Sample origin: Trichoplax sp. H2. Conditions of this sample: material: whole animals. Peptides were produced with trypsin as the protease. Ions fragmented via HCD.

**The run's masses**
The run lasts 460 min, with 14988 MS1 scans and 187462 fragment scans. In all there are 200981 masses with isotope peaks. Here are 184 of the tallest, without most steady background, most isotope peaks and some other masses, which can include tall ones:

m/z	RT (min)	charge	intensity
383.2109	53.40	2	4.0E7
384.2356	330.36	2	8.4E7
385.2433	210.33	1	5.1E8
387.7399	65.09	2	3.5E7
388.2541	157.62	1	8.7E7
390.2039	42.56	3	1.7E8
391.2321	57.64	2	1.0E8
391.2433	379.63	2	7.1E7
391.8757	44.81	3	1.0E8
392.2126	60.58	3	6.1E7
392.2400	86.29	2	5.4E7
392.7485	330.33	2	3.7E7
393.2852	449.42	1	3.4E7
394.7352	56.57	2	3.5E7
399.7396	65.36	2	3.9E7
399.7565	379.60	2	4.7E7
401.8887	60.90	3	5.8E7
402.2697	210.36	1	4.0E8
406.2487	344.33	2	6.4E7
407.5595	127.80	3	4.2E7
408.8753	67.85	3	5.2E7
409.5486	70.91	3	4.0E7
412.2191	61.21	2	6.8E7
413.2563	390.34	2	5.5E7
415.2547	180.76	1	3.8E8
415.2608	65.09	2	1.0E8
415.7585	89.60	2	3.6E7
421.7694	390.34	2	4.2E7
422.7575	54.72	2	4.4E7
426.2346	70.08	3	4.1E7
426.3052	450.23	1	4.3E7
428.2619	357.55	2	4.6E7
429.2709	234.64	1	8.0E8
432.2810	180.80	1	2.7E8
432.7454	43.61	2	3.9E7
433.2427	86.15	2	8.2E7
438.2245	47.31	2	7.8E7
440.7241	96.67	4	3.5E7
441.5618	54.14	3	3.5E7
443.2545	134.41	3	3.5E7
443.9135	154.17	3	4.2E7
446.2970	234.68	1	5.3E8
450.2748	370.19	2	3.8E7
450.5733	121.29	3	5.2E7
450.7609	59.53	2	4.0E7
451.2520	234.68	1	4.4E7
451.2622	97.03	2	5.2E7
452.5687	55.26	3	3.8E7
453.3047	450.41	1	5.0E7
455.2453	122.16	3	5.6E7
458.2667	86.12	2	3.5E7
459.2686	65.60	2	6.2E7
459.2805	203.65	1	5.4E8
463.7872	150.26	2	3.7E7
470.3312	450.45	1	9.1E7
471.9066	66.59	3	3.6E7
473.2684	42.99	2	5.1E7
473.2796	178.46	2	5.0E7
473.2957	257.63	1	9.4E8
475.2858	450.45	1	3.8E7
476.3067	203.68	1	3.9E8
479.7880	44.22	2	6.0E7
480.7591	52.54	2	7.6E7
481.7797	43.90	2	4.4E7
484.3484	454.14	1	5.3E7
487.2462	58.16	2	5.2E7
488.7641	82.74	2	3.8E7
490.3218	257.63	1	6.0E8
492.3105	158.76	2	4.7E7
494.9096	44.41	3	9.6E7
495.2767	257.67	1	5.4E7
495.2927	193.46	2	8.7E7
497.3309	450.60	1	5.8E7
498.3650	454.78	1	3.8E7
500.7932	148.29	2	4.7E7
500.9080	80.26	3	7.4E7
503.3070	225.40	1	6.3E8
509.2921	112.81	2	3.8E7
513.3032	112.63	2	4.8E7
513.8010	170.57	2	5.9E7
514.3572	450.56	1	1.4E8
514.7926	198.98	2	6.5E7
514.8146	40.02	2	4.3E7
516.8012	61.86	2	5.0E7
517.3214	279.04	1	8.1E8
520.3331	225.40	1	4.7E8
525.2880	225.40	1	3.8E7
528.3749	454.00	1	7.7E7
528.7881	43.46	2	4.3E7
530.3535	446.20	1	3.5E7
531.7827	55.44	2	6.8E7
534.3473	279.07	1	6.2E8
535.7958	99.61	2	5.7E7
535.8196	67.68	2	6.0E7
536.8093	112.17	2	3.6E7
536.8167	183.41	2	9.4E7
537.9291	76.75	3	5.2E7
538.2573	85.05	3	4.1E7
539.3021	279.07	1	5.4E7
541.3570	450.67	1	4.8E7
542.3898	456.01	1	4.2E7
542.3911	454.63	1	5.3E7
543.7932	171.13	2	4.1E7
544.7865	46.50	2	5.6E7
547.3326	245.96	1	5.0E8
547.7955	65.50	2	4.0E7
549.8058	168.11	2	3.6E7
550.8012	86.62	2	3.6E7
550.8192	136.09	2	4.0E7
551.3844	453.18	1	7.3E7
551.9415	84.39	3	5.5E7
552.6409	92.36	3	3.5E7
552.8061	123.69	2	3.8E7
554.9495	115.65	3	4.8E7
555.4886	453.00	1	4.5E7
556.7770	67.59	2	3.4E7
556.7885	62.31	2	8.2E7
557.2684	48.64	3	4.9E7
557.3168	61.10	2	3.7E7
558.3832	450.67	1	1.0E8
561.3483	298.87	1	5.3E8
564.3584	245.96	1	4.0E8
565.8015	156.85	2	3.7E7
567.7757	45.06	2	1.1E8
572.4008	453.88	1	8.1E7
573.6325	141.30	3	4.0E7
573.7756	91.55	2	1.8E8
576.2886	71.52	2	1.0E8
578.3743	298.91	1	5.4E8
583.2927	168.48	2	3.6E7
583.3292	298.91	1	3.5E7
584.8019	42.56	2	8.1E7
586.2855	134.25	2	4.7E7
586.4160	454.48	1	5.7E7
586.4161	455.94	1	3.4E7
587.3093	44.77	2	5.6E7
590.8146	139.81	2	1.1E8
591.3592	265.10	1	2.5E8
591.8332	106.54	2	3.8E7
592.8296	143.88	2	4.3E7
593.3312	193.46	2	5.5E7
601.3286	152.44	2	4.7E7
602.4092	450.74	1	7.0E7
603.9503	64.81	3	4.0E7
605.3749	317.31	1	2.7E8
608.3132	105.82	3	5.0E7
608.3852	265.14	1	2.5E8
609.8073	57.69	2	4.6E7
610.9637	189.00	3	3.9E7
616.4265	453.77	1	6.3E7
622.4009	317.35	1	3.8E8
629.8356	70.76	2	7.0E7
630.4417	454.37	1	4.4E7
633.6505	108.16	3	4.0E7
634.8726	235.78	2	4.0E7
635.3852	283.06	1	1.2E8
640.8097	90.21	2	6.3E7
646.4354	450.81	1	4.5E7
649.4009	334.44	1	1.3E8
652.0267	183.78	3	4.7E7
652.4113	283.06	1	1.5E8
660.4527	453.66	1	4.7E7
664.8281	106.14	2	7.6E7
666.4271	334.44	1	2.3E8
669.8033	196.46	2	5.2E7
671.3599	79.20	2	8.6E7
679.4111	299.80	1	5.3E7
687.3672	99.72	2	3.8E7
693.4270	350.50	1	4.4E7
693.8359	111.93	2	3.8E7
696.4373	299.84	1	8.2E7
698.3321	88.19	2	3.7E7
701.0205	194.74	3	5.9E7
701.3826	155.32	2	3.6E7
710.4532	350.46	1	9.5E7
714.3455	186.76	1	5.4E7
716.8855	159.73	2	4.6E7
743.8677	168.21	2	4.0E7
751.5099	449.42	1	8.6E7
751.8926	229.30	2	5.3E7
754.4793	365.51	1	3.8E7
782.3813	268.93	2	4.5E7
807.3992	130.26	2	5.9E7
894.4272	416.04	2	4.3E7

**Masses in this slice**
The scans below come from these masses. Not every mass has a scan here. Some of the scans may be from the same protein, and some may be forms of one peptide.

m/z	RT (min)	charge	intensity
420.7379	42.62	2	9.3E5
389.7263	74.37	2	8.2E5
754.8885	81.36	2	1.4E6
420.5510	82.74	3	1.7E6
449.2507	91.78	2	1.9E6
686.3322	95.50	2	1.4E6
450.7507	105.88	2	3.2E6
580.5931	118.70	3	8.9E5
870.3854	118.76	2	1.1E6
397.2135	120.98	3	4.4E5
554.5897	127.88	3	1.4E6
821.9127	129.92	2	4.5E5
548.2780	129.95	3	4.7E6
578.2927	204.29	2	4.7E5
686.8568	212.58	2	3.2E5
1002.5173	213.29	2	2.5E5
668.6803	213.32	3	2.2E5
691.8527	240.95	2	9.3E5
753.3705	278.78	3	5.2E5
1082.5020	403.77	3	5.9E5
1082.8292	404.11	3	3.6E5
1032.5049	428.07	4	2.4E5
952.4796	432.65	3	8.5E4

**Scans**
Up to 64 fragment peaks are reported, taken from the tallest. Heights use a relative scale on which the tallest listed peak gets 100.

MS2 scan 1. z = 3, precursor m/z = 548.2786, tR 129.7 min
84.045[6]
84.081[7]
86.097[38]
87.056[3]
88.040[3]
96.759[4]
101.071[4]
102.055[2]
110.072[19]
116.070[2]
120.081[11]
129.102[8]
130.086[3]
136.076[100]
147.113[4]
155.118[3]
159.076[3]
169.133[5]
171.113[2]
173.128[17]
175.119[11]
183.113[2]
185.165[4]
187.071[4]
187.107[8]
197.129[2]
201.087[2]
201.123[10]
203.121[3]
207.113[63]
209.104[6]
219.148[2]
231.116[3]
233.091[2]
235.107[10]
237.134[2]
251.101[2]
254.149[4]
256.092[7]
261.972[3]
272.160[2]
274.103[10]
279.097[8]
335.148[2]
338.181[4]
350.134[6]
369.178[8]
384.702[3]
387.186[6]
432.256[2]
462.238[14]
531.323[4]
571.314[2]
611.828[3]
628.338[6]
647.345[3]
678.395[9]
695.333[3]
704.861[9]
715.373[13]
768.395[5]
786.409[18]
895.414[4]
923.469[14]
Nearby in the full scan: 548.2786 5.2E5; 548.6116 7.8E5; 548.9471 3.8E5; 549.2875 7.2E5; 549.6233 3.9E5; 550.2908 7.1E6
ID: AYDASLVHASGPGLER (99%)
Peaks accounted for: 136.08 = immonium Y, 207.11 = a2, 86.10 = immonium L/I, 110.07 = immonium H, 786.41 = y8, 173.13 = int SL-CO, 462.24 = y9^2, 923.47 = y9, 715.37 = y7, 175.12 = y1, 235.11 = b2, 201.12 = int SL, 274.10 = int DAS, 704.86 = y14^2, 279.10 = int YD, 256.09 = int DAS-H2O, 350.13 = b3, 628.34 = y6, 84.05 = immonium E-H2O, 209.10 = int HA, 387.19 = int DASL, 768.40 = y8-H2O, 187.07 = int DA, 254.15 = int ASL-H2O, 159.08 = int AS, 611.83 = y12^2, 647.35 = y13^2, 88.04 = immonium D, 384.70 = y8-H2O^2, 237.13 = int VH, 272.16 = int ASL, 102.06 = immonium E, 251.10 = int YD-CO, 171.11 = int GL, 571.31 = y5, 183.11 = int SL-H2O

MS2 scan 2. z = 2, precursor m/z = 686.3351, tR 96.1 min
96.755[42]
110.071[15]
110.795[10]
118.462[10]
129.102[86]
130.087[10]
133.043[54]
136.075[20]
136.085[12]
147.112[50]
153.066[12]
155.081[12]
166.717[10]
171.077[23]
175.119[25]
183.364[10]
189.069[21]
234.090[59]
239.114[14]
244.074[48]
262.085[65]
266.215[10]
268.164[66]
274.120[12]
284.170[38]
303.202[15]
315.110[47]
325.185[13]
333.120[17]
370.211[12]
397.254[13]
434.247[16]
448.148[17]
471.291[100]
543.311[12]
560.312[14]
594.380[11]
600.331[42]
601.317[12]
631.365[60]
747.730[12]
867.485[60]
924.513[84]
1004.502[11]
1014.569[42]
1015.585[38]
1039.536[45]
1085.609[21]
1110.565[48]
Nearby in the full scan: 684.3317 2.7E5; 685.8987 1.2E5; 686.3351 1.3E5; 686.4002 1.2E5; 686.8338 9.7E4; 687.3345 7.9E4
ID: C(+57.02)TADGPGIEPAGVK (99%)
Peaks accounted for: 471.29 = y5, 129.10 = y1-H2O, 924.51 = y10, 268.16 = int PGI, 262.09 = b2, 867.49 = y9, 234.09 = a2, 133.04 = a1, 147.11 = y1, 244.07 = b2-H2O, 1110.57 = y12, 315.11 = b3-H2O, 1039.54 = y11, 600.33 = y6, 448.15 = b4, 333.12 = b3, 434.25 = y9^2, 303.20 = y3, 325.19 = int GPGI, 155.08 = int GP, 130.09 = y1-NH3

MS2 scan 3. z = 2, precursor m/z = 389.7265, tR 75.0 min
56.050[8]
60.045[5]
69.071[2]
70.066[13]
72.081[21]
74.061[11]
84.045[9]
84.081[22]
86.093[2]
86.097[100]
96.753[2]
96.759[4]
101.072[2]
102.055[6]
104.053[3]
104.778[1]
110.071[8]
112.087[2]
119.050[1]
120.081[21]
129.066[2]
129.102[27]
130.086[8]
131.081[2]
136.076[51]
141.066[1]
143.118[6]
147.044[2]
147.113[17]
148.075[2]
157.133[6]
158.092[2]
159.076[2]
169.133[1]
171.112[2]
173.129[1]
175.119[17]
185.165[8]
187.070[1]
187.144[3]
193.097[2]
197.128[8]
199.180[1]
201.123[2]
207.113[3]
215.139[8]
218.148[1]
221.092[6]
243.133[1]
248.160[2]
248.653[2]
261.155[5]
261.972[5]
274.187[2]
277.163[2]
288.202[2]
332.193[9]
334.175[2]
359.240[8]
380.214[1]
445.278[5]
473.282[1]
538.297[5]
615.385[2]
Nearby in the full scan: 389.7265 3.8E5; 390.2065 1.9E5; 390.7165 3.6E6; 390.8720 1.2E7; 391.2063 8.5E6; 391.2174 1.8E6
ID: YGLIANK (99%)
Peaks accounted for: 86.10 = immonium L/I, 136.08 = immonium Y, 129.10 = y1-H2O, 84.08 = immonium K-NH3, 147.11 = y1, 332.19 = y3, 130.09 = y1-NH3, 143.12 = int GL-CO, 221.09 = b2, 445.28 = y4, 261.16 = y2, 171.11 = int GL, 615.39 = y6, 193.10 = a2, 334.18 = b3

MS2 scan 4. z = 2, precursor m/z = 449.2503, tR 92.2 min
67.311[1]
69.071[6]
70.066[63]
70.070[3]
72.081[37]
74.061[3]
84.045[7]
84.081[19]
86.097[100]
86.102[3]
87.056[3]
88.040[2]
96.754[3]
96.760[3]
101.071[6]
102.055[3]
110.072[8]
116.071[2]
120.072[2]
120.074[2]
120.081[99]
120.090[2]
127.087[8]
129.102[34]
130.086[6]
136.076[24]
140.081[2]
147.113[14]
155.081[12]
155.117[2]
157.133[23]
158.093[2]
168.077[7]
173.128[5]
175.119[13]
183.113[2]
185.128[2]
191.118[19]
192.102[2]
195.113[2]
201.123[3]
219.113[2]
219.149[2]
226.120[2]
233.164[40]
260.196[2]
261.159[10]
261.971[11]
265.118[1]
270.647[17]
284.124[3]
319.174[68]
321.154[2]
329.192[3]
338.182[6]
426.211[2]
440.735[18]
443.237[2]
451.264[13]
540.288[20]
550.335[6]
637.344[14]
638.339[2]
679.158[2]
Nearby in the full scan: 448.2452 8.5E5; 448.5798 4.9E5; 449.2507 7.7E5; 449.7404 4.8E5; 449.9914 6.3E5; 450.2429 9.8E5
ID: FLPPNPGR (70%)
Peaks accounted for: 86.10 = immonium L/I, 120.08 = immonium F, 319.17 = y6^2, 70.07 = immonium P, 233.16 = a2, 540.29 = y5, 440.74 = precursor-NH3^2, 270.65 = y5^2, 637.34 = y6, 175.12 = y1, 155.08 = int PG, 261.16 = b2, 127.09 = int PG-CO, 87.06 = immonium N, 329.19 = y3, 443.24 = y4, 158.09 = y1-NH3, 195.11 = int PP, 426.21 = y4-NH3

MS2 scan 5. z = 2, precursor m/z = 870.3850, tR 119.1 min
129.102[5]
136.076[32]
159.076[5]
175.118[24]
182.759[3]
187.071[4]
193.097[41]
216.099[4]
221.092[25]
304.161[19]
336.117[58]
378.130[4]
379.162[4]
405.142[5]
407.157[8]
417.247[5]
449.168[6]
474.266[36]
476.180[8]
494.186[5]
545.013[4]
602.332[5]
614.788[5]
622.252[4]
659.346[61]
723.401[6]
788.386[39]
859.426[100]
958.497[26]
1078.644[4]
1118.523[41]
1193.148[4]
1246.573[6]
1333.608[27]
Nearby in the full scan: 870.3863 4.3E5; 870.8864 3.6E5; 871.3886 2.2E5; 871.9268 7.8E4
ID: GYDASQC(+57.02)VAEGQGLER (99%)
Peaks accounted for: 859.43 = y8, 659.35 = y6, 336.12 = b3, 1118.52 = y10, 193.10 = a2, 788.39 = y7, 474.27 = y4, 136.08 = immonium Y, 1333.61 = y12, 958.50 = y9, 221.09 = b2, 175.12 = y1, 304.16 = y2, 407.16 = b4, 476.18 = b5-H2O, 1246.57 = y11, 602.33 = y5, 614.79 = y11-H2O^2, 417.25 = y3, 494.19 = b5, 159.08 = int AS, 216.10 = int SQ, 622.25 = b6, 379.16 = a4, 187.07 = int DA

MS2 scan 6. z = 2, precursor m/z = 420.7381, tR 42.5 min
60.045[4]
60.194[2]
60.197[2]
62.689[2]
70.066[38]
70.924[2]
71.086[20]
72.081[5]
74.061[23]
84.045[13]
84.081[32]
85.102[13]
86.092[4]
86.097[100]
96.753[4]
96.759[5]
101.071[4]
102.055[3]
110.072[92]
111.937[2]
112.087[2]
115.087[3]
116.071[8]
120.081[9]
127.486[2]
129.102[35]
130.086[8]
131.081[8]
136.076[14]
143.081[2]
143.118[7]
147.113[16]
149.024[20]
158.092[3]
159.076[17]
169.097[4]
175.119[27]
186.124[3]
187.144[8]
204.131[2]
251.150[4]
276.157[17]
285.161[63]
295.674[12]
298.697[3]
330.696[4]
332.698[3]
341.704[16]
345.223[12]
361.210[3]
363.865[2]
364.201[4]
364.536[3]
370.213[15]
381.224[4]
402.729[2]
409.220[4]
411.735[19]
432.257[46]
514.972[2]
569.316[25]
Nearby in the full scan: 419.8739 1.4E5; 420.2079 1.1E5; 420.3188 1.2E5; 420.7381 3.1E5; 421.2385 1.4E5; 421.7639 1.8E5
ID: TGLHSGLR (99%)
Peaks accounted for: 86.10 = immonium L/I, 110.07 = immonium H, 285.16 = y5^2, 432.26 = y4, 175.12 = y1, 569.32 = y5, 74.06 = a1, 411.74 = precursor-H2O^2, 159.08 = b2, 276.16 = y5-H2O^2, 341.70 = y6^2, 370.21 = y7^2, 345.22 = y3, 131.08 = a2, 60.05 = immonium S, 409.22 = b4, 251.15 = int LH, 381.22 = a4, 158.09 = y1-NH3, 332.70 = y6-H2O^2, 361.21 = y7-H2O^2, 112.09 = immonium R-NH3

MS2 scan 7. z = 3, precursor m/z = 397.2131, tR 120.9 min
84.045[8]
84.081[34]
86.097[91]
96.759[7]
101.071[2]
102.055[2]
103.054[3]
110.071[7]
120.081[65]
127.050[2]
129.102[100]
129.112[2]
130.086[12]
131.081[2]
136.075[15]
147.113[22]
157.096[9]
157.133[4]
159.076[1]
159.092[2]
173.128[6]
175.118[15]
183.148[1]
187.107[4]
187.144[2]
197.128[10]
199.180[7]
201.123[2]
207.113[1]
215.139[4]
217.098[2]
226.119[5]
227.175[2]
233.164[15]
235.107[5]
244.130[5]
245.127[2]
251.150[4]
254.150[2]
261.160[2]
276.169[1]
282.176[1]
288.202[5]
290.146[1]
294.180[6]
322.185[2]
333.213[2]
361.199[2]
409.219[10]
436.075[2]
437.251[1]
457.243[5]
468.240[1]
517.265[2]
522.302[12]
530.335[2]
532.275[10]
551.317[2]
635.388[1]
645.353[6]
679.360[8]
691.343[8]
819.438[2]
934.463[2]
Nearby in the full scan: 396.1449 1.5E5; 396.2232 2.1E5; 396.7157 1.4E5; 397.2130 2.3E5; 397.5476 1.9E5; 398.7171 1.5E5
ID: GVVDKYAYFK (99%)
Peaks accounted for: 129.10 = a2, 120.08 = immonium F, 84.08 = immonium K-NH3, 147.11 = y1, 136.08 = immonium Y, 130.09 = y1-NH3, 157.10 = b2, 691.34 = y5, 294.18 = y2, 457.24 = y3, 235.11 = int YA, 244.13 = int DK, 934.46 = y7, 517.27 = y8^2, 819.44 = y6, 207.11 = int YA-CO, 276.17 = y2-H2O

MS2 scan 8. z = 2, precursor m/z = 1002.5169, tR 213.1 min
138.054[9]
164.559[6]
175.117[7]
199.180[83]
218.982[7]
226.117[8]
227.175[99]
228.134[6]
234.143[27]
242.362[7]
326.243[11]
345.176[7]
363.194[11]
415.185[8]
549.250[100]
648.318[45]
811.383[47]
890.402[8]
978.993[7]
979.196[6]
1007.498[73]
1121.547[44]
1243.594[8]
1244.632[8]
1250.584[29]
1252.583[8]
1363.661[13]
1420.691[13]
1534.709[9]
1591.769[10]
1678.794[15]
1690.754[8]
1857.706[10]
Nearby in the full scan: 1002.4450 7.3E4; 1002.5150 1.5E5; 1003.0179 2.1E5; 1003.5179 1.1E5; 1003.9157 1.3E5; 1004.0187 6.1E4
ID: IIVSGNGLENPVYVGEESK (99%)
Peaks accounted for: 549.25 = y5, 227.18 = b2, 199.18 = a2, 1007.50 = y9, 811.38 = y7, 648.32 = y6, 1121.55 = y10, 1250.58 = y11, 234.14 = y2, 1678.79 = y16, 1420.69 = y13, 1363.66 = y12, 326.24 = b3, 363.19 = y3, 1591.77 = y15, 1534.71 = y14, 415.19 = int VGEE, 345.18 = y3-H2O

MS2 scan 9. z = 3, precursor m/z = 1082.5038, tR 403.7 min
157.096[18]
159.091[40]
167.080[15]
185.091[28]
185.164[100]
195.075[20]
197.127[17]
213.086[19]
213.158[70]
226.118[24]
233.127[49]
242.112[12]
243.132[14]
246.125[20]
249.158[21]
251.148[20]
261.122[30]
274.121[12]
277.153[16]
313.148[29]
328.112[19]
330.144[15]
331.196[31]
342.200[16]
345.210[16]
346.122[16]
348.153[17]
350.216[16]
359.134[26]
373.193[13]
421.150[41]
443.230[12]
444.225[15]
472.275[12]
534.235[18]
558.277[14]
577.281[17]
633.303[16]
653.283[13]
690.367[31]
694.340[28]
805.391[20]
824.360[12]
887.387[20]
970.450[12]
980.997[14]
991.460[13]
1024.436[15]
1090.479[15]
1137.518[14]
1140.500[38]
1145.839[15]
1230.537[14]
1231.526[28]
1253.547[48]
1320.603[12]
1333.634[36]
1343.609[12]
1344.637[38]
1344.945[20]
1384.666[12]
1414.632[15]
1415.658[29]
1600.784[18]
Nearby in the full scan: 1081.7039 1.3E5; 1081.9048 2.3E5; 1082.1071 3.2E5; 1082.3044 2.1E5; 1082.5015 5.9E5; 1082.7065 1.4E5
ID: IHVYFGDEEYPQSPYSPVIEAAFC(+57.02)DPSK (90%)
Peaks accounted for: 1253.55 = b10, 1333.63 = y12, 331.20 = y3, 251.15 = b2, 157.10 = y3-H2O^2, 350.22 = b3, 1024.44 = y9, 1090.48 = b9, 1137.52 = y10, 824.36 = y7, 1320.60 = b23^2

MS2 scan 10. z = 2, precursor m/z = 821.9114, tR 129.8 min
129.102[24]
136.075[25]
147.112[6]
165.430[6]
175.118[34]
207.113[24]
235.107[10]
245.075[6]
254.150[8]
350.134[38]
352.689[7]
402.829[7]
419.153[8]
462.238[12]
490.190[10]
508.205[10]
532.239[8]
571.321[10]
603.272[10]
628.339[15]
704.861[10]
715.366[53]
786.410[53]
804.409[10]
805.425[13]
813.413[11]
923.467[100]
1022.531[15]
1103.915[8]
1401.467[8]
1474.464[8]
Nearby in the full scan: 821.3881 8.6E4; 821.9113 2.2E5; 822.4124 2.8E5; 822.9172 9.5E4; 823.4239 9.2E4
Same neutral mass as scan 1, at another charge and at about the same time. The peaks in common include that scan's y1, y5, y6, y7, y8, y9, y9^2 and y14^2.
ID: AYDASLVHASGPGLER (99%)
Peaks accounted for: 923.47 = y9, 715.37 = y7, 786.41 = y8, 350.13 = b3, 175.12 = y1, 136.08 = immonium Y, 207.11 = a2, 628.34 = y6, 1022.53 = y10, 462.24 = y9^2, 490.19 = b5-H2O, 603.27 = b6-H2O, 508.21 = b5, 704.86 = y14^2, 571.32 = y5, 235.11 = b2

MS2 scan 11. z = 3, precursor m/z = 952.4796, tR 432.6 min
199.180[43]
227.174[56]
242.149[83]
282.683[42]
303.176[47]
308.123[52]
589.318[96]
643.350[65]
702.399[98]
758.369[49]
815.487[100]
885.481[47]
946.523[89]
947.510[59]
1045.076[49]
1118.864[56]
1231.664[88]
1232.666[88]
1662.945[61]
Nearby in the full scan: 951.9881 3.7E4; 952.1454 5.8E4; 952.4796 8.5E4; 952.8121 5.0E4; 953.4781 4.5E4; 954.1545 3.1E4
ID: SGYPADFIVDTSEAGLGDLMIIVEDVK with an M+1 precursor (60%)
Peaks accounted for: 815.49 = y7, 702.40 = y6, 589.32 = y5, 946.52 = y8, 1232.67 = y11+i, 1231.66 = y11, 242.15 = int AGL, 227.17 = int II, 308.12 = b3, 199.18 = int II-CO

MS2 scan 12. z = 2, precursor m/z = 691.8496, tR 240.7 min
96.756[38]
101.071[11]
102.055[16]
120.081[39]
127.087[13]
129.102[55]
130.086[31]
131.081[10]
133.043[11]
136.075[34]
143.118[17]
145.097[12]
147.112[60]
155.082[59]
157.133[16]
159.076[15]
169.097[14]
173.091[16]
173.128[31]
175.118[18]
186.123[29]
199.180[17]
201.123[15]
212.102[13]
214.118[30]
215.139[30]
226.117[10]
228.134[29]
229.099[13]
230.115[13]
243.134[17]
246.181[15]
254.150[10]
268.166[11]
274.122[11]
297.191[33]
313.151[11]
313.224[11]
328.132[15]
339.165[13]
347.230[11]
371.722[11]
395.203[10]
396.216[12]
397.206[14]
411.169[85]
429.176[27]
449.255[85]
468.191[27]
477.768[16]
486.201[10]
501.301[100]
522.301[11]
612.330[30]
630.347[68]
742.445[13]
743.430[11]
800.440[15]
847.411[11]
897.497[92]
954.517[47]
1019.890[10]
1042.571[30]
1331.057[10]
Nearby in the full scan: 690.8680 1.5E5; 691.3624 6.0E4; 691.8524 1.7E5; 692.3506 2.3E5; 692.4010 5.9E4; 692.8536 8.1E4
ID: C(+39.99)IATGPGIEPASVK (70%)
Peaks accounted for: 501.30 = y5, 897.50 = y9, 411.17 = b4-H2O, 449.26 = y9^2, 630.35 = y6, 147.11 = y1, 155.08 = int GP, 129.10 = y1-H2O, 954.52 = y10, 130.09 = y1-NH3, 612.33 = y6-H2O, 215.14 = int IE-CO, 429.18 = b4, 468.19 = b5-H2O, 243.13 = int IE, 102.06 = immonium E, 477.77 = y10^2, 173.09 = int AT, 246.18 = y2, 159.08 = int TG, 800.44 = y8, 328.13 = b3, 169.10 = int PA, 397.21 = int PGIE, 229.10 = a2, 230.12 = int ATG, 212.10 = int GPG, 127.09 = int GP-CO, 145.10 = int AT-CO, 268.17 = int PGI, 743.43 = y7, 313.15 = int TGPG, 131.08 = int TG-CO, 486.20 = b5

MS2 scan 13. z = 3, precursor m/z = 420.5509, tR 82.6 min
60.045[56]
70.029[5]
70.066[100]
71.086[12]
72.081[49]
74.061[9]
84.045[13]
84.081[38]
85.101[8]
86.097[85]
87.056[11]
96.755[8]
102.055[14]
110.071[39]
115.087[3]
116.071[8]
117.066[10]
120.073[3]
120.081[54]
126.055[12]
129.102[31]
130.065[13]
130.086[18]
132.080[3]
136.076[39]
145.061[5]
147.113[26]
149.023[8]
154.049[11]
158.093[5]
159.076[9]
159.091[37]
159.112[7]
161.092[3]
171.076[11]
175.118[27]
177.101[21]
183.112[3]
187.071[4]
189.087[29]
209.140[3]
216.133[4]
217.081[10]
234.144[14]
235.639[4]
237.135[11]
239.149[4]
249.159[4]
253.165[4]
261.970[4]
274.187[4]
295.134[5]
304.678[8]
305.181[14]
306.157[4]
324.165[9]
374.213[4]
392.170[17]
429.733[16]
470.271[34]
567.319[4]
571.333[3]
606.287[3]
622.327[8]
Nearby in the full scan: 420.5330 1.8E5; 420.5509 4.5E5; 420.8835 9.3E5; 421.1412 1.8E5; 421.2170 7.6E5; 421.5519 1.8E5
ID: VRVDPSWDASK (99%)
Peaks accounted for: 70.07 = immonium P, 60.05 = immonium S, 120.08 = b2-NH3^2, 72.08 = immonium V, 84.08 = immonium K-NH3, 159.09 = immonium W, 470.27 = b4, 129.10 = y1-H2O, 147.11 = y1, 130.09 = y1-NH3, 305.18 = y3, 234.14 = y2, 74.06 = y1^2, 295.13 = y5-NH3^2, 216.13 = y2-H2O, 239.15 = b2-NH3, 235.64 = b4^2, 567.32 = b5, 606.29 = y5

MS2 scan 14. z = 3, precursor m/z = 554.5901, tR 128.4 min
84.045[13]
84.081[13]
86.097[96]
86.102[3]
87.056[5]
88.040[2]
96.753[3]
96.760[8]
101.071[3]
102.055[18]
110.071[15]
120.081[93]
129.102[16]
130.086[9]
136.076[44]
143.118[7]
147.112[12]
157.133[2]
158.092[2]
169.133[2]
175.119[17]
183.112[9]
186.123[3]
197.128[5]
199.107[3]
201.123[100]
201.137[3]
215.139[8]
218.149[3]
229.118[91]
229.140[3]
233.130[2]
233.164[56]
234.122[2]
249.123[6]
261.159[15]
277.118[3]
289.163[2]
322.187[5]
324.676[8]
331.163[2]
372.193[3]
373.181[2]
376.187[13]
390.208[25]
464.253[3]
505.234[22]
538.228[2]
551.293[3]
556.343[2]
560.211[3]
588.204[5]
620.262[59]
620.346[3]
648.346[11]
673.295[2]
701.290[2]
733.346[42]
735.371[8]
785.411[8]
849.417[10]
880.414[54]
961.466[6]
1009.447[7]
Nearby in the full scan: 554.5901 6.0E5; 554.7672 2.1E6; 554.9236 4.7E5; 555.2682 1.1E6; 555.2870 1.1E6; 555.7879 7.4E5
ID: YGDDHIPESPYNVR (90%)
Peaks accounted for: 86.10 = immonium L/I, 136.08 = immonium Y, 102.06 = immonium E, 175.12 = y1, 110.07 = immonium H, 84.05 = immonium E-H2O, 648.35 = y5, 735.37 = y6, 324.68 = y5^2, 961.47 = y8, 588.20 = b5, 87.06 = immonium N, 551.29 = y4, 560.21 = a5, 701.29 = b6, 158.09 = y1-NH3, 673.30 = a6, 88.04 = immonium D

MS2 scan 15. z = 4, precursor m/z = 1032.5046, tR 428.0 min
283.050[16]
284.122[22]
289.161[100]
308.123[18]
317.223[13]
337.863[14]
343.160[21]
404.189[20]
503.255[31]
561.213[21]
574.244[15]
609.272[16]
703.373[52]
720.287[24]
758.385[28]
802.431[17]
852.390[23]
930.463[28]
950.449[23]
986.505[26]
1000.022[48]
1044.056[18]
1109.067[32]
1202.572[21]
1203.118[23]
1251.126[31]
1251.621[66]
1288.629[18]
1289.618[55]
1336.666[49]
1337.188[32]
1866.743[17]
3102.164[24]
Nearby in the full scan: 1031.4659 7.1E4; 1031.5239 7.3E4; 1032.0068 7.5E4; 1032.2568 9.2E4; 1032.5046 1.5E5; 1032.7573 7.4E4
ID: SGYPADFIVDTSEAGLGDLMIIVEDVKGNEADVSIVDNR with an M+3 precursor (55%); SGYPADFIVDTSEAGLGDLMIIVEDVKGN(+0.98)EADVSIVDNR with an M+2 precursor (35%)
A deamidated peptide is hard to tell from a heavier isotope of the unmodified one.
Peaks accounted for under the best match: 289.16 = y2, 1251.62 = y23^2+i, 703.37 = y6, 1251.13 = y23^2, 503.26 = y4, 758.39 = y14^2, 986.51 = y18^2, 720.29 = b7-H2O, 950.45 = b9, 284.12 = int PAD, 343.16 = int GLGD, 404.19 = y3, 1288.63 = y12, 308.12 = b3, 802.43 = y7

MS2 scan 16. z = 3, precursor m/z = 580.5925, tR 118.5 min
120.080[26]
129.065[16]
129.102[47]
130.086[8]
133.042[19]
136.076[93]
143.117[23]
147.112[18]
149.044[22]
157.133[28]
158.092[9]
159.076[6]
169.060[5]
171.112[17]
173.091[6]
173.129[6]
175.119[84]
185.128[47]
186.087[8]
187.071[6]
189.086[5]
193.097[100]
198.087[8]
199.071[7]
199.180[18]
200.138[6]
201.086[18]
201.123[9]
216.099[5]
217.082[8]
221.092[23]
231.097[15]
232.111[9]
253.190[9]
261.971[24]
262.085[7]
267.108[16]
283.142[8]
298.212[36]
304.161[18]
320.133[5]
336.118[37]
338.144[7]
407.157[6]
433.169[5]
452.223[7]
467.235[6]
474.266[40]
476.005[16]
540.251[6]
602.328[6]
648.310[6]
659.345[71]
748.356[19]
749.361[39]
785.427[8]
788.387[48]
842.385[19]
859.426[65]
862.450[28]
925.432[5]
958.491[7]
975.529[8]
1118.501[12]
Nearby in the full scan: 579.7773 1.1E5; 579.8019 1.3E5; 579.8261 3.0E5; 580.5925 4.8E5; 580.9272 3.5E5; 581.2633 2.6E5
Same neutral mass as scan 5, at another charge. Recurring here: that scan's y1, y2, y4, y5, y6, y7, y8 and y9.
ID: GYDASQC(+57.02)VAEGQGLER (99%)
Peaks accounted for: 193.10 = a2, 136.08 = immonium Y, 175.12 = y1, 659.35 = y6, 859.43 = y8, 788.39 = y7, 474.27 = y4, 336.12 = b3, 143.12 = int VA-CO, 221.09 = b2, 133.04 = immonium C(cam), 201.09 = int AE, 304.16 = y2, 171.11 = int VA, 158.09 = y1-NH3, 198.09 = int SQ-H2O, 186.09 = int GQ, 958.49 = y9, 187.07 = int DA, 602.33 = y5, 407.16 = b4, 159.08 = int AS, 173.09 = int AE-CO, 216.10 = int SQ

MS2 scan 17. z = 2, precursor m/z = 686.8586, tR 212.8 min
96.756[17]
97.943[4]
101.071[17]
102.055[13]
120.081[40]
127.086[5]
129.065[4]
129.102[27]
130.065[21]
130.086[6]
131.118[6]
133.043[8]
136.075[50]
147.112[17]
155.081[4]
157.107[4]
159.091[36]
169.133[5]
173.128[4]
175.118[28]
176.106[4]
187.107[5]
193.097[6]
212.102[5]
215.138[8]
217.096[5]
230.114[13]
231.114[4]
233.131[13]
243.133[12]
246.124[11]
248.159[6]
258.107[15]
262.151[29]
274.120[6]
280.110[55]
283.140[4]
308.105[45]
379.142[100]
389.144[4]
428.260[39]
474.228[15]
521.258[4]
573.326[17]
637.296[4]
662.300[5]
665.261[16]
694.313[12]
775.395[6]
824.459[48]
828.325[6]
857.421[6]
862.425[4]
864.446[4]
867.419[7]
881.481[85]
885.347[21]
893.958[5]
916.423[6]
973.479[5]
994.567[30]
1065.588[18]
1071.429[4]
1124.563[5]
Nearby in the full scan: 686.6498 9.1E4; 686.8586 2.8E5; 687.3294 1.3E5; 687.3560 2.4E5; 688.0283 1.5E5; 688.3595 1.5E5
ID: C(+57.02)FALGPGLEPGVR (99%)
Peaks accounted for: 379.14 = b3, 881.48 = y9, 280.11 = a2, 824.46 = y8, 308.11 = b2, 120.08 = immonium F, 428.26 = y4, 994.57 = y10, 175.12 = y1, 102.06 = immonium E, 243.13 = int LE, 215.14 = int LE-CO, 133.04 = a1, 127.09 = int GP-CO, 212.10 = int GPG, 155.08 = int GP, 157.11 = y1-H2O, 864.45 = y9-NH3

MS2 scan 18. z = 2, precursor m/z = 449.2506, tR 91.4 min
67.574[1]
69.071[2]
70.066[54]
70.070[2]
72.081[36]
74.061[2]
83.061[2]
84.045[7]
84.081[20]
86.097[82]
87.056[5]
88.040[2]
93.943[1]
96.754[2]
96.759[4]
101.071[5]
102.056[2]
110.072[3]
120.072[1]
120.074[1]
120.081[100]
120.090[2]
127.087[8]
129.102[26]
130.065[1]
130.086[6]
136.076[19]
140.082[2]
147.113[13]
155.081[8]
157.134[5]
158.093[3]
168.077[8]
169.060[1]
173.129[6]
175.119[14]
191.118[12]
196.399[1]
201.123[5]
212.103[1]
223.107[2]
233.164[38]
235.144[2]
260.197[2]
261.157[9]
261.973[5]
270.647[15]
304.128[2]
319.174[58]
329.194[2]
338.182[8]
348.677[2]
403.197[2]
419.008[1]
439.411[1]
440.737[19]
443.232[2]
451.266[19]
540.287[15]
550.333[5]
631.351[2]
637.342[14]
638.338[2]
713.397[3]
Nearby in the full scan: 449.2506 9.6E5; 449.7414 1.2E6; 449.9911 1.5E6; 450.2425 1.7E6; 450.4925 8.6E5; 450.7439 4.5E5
ID: FLPPNPGR (65%)
Peaks accounted for: 120.08 = immonium F, 86.10 = immonium L/I, 319.17 = y6^2, 70.07 = immonium P, 233.16 = a2, 440.74 = precursor-NH3^2, 540.29 = y5, 270.65 = y5^2, 637.34 = y6, 175.12 = y1, 261.16 = b2, 155.08 = int PG, 127.09 = int PG-CO, 87.06 = immonium N, 158.09 = y1-NH3, 443.23 = y4, 329.19 = y3, 212.10 = int PN

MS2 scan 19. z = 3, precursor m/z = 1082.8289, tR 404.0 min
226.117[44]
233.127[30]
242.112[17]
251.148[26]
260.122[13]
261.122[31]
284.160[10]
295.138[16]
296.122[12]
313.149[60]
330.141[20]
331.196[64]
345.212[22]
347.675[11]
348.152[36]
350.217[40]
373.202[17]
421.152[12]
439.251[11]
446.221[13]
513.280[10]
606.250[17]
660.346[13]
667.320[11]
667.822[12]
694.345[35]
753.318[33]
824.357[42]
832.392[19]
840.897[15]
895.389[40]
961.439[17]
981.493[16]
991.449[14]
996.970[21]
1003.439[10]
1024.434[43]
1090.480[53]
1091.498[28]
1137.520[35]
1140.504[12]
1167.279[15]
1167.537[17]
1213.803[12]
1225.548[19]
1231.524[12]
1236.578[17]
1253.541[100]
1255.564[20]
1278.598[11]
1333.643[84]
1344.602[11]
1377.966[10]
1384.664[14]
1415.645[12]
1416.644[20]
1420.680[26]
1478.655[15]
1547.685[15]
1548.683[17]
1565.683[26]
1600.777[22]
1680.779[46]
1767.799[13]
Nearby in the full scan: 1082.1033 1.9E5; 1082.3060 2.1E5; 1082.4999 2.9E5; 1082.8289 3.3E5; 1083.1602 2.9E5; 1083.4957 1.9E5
ID: IHVYFGDEEYPQSPYSPVIEAAFC(+57.02)DPSK with an M+1 precursor (99%)
Peaks accounted for: 1253.54 = b10, 1333.64 = y12, 331.20 = y3, 313.15 = int PQS, 1090.48 = b9, 1680.78 = y15, 226.12 = int PQ, 1024.43 = y9, 824.36 = y7, 350.22 = b3, 895.39 = y8, 348.15 = int SPY, 1137.52 = y10, 753.32 = y6, 261.12 = int YP, 233.13 = int YP-CO, 1565.68 = b13, 251.15 = b2, 1420.68 = y13, 996.97 = y18^2, 330.14 = int SPY-H2O, 1225.55 = a10, 832.39 = b7, 1167.54 = b20-NH3^2, 961.44 = b8, 1236.58 = y11, 1548.68 = b13-H2O+i, 606.25 = y5, 295.14 = int PQS-H2O, 840.90 = y15^2, 1547.69 = b13-H2O, 1478.66 = b12, 1767.80 = y16, 660.35 = b5, 446.22 = y4, 667.82 = y12^2+i, 439.25 = int PVIE, 667.32 = y12^2, 513.28 = b4, 284.16 = int SPV

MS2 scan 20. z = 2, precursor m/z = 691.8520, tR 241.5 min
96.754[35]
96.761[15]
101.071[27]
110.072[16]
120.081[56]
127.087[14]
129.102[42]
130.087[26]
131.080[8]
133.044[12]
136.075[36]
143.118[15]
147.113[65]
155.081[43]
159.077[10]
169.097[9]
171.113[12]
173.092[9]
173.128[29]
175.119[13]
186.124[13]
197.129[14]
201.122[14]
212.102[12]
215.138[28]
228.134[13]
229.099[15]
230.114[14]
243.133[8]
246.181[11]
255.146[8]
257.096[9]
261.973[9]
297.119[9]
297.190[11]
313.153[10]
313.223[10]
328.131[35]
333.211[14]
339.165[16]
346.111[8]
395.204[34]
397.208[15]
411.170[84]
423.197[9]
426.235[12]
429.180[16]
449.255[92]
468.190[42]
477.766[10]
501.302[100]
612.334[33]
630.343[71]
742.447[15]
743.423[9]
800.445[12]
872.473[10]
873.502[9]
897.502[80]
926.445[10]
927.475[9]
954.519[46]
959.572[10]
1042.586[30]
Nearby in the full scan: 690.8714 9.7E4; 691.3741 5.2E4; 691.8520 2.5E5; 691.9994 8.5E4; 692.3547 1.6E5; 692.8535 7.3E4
ID: C(+39.99)IATGPGIEPASVK (75%)
Peaks accounted for: 501.30 = y5, 449.26 = y9^2, 411.17 = b4-H2O, 897.50 = y9, 630.34 = y6, 147.11 = y1, 954.52 = y10, 155.08 = int GP, 129.10 = y1-H2O, 468.19 = b5-H2O, 328.13 = b3, 612.33 = y6-H2O, 215.14 = int IE-CO, 130.09 = y1-NH3, 429.18 = b4, 143.12 = int GI-CO, 397.21 = int PGIE, 229.10 = a2, 230.11 = int ATG, 333.21 = y3, 127.09 = int GP-CO, 171.11 = int GI, 800.45 = y8, 212.10 = int GPG, 246.18 = y2, 313.15 = int TGPG, 477.77 = y10^2, 159.08 = int TG, 743.42 = y7, 257.10 = b2, 169.10 = int PA, 173.09 = int AT, 131.08 = int TG-CO, 243.13 = int IE

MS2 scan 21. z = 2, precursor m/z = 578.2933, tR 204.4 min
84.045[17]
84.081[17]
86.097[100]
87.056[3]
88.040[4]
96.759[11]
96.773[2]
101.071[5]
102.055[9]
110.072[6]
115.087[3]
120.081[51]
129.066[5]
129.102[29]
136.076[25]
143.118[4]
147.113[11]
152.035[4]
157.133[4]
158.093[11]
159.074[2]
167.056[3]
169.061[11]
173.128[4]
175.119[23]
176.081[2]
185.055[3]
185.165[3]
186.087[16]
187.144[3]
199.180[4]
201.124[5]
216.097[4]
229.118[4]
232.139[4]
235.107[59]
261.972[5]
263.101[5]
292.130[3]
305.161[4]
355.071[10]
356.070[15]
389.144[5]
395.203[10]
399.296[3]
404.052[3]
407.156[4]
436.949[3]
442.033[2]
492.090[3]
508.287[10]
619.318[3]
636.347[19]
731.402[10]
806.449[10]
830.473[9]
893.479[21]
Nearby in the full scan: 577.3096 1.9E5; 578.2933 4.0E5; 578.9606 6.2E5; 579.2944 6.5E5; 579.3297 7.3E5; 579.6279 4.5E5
ID: DFSGIQIYGR (99%)
Peaks accounted for: 86.10 = immonium L/I, 235.11 = a2, 120.08 = immonium F, 136.08 = immonium Y, 175.12 = y1, 893.48 = y8, 636.35 = y5, 84.05 = immonium Q-NH3, 158.09 = y1-NH3, 508.29 = y4, 395.20 = y3, 806.45 = y7, 263.10 = b2, 101.07 = immonium Q, 389.14 = b4-H2O, 407.16 = b4, 232.14 = y2, 88.04 = a1, 619.32 = y5-NH3, 292.13 = int FSG

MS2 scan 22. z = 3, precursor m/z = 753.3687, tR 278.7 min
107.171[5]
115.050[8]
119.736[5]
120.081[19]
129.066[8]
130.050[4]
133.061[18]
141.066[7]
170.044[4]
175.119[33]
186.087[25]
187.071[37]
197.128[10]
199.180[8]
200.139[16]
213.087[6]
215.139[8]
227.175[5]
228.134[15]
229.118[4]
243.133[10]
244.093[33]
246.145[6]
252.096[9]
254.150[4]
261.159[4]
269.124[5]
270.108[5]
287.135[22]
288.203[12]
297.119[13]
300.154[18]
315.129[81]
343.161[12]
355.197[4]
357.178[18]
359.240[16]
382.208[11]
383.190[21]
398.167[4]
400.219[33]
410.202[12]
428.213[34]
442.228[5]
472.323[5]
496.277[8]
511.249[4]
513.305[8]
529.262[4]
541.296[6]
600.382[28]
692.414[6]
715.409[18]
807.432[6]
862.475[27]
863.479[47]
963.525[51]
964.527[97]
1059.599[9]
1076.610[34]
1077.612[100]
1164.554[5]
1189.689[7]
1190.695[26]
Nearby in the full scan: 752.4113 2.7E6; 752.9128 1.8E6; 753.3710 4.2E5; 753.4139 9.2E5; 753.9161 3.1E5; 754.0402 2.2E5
ID: NNQDIAPDIINNEDGTFLVR (60%)
Peaks accounted for: 175.12 = y1, 120.08 = immonium F, 692.41 = y6, 807.43 = y7, 1164.55 = y10
Probably co-isolated: AGGEILTFDQLALR [z=2] - 129.07 = b2, 186.09 = b3, 288.20 = y2, 315.13 = b4, 359.24 = y3, 428.21 = b5, 472.32 = y4, 541.30 = b6, 600.38 = y5, 715.41 = y6, 862.48 = y7, 963.53 = y8, 1076.61 = y9, 1189.69 = y10

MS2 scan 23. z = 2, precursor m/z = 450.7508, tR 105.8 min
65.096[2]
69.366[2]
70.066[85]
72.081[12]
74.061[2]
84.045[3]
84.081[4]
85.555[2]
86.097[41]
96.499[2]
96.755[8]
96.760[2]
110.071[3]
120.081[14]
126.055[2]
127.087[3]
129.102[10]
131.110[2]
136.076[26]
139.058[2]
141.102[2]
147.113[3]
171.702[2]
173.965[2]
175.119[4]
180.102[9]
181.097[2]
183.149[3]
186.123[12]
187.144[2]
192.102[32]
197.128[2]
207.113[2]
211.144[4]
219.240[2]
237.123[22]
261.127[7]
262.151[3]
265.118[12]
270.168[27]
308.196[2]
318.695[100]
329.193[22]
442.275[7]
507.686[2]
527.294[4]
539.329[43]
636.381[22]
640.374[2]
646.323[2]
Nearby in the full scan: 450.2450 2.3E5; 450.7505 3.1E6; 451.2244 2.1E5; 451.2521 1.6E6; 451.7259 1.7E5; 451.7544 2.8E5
ID: YTPPIPGR (99%)
Peaks accounted for: 318.70 = y6^2, 70.07 = immonium P, 539.33 = y5, 86.10 = immonium L/I, 270.17 = y5^2, 136.08 = immonium Y, 237.12 = a2, 636.38 = y6, 329.19 = y3, 265.12 = b2, 442.28 = y4, 211.14 = int PI, 175.12 = y1, 183.15 = int PI-CO, 308.20 = int PPI, 74.06 = immonium T

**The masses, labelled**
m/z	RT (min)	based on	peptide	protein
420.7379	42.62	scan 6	TGLHSGLR	Calponin-homology (CH) domain-containing protein (B3SCS9)
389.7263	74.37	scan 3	YGLIANK	Calponin-homology (CH) domain-containing protein (B3SCS9)
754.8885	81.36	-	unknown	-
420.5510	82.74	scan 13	VRVDPSWDASK	Calponin-homology (CH) domain-containing protein (B3SCS9)
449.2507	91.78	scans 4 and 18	FLPPNPGR (uncertain)	Calponin-homology (CH) domain-containing protein (B3SCS9), if the peptide is right
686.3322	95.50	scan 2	C(+57.02)TADGPGIEPAGVK	Calponin-homology (CH) domain-containing protein (B3SCS9)
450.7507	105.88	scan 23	YTPPIPGR	Calponin-homology (CH) domain-containing protein (B3SCS9)
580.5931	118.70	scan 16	GYDASQC(+57.02)VAEGQGLER	Calponin-homology (CH) domain-containing protein (B3SCS9)
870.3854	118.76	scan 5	GYDASQC(+57.02)VAEGQGLER	Calponin-homology (CH) domain-containing protein (B3SCS9)
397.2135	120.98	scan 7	GVVDKYAYFK	Calponin-homology (CH) domain-containing protein (B3SCS9)
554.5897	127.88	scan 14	YGDDHIPESPYNVR	Calponin-homology (CH) domain-containing protein (B3SCS9)
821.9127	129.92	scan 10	AYDASLVHASGPGLER	Calponin-homology (CH) domain-containing protein (B3SCS9)
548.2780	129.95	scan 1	AYDASLVHASGPGLER	Calponin-homology (CH) domain-containing protein (B3SCS9)
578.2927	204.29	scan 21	DFSGIQIYGR	Calponin-homology (CH) domain-containing protein (B3SCS9)
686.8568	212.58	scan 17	C(+57.02)FALGPGLEPGVR	Calponin-homology (CH) domain-containing protein (B3SCS9)
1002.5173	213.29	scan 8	IIVSGNGLENPVYVGEESK	Calponin-homology (CH) domain-containing protein (B3SCS9)
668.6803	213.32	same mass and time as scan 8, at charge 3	IIVSGNGLENPVYVGEESK	Calponin-homology (CH) domain-containing protein (B3SCS9)
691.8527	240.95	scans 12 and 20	C(+39.99)IATGPGIEPASVK (uncertain)	Calponin-homology (CH) domain-containing protein (B3SCS9), if the peptide is right
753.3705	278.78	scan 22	NNQDIAPDIINNEDGTFLVR (uncertain)	Calponin-homology (CH) domain-containing protein (B3SCS9), if the peptide is right
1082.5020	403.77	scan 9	IHVYFGDEEYPQSPYSPVIEAAFC(+57.02)DPSK	Calponin-homology (CH) domain-containing protein (B3SCS9)
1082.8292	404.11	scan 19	IHVYFGDEEYPQSPYSPVIEAAFC(+57.02)DPSK with an M+1 precursor	Calponin-homology (CH) domain-containing protein (B3SCS9)
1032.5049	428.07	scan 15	SGYPADFIVDTSEAGLGDLMIIVEDVKGNEADVSIVDNR with an M+3 precursor (uncertain)	Calponin-homology (CH) domain-containing protein (B3SCS9)
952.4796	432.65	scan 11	SGYPADFIVDTSEAGLGDLMIIVEDVK with an M+1 precursor (uncertain)	Calponin-homology (CH) domain-containing protein (B3SCS9), if the peptide is right

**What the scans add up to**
- Scans 1, 2, 3, 5, 6, 7, 8, 9, 10, 13, 14, 15, 16, 17, 19, 21 and 23: 14 peptides of Calponin-homology (CH) domain-containing protein (TRIADDRAFT_62084, B3SCS9, Trichoplax adhaerens). These scans cover residues 1367-1377, 1473-1488, 1691-1697, 1774-1783, 1788-1797, 1844-1871, 1886-1924, 1969-1982, 2033-2040, 2047-2060, 2064-2087, 2176-2188 and 2460-2478 of its 3834 residues. Scans 4, 11, 12, 18, 20 and 22 may belong here too.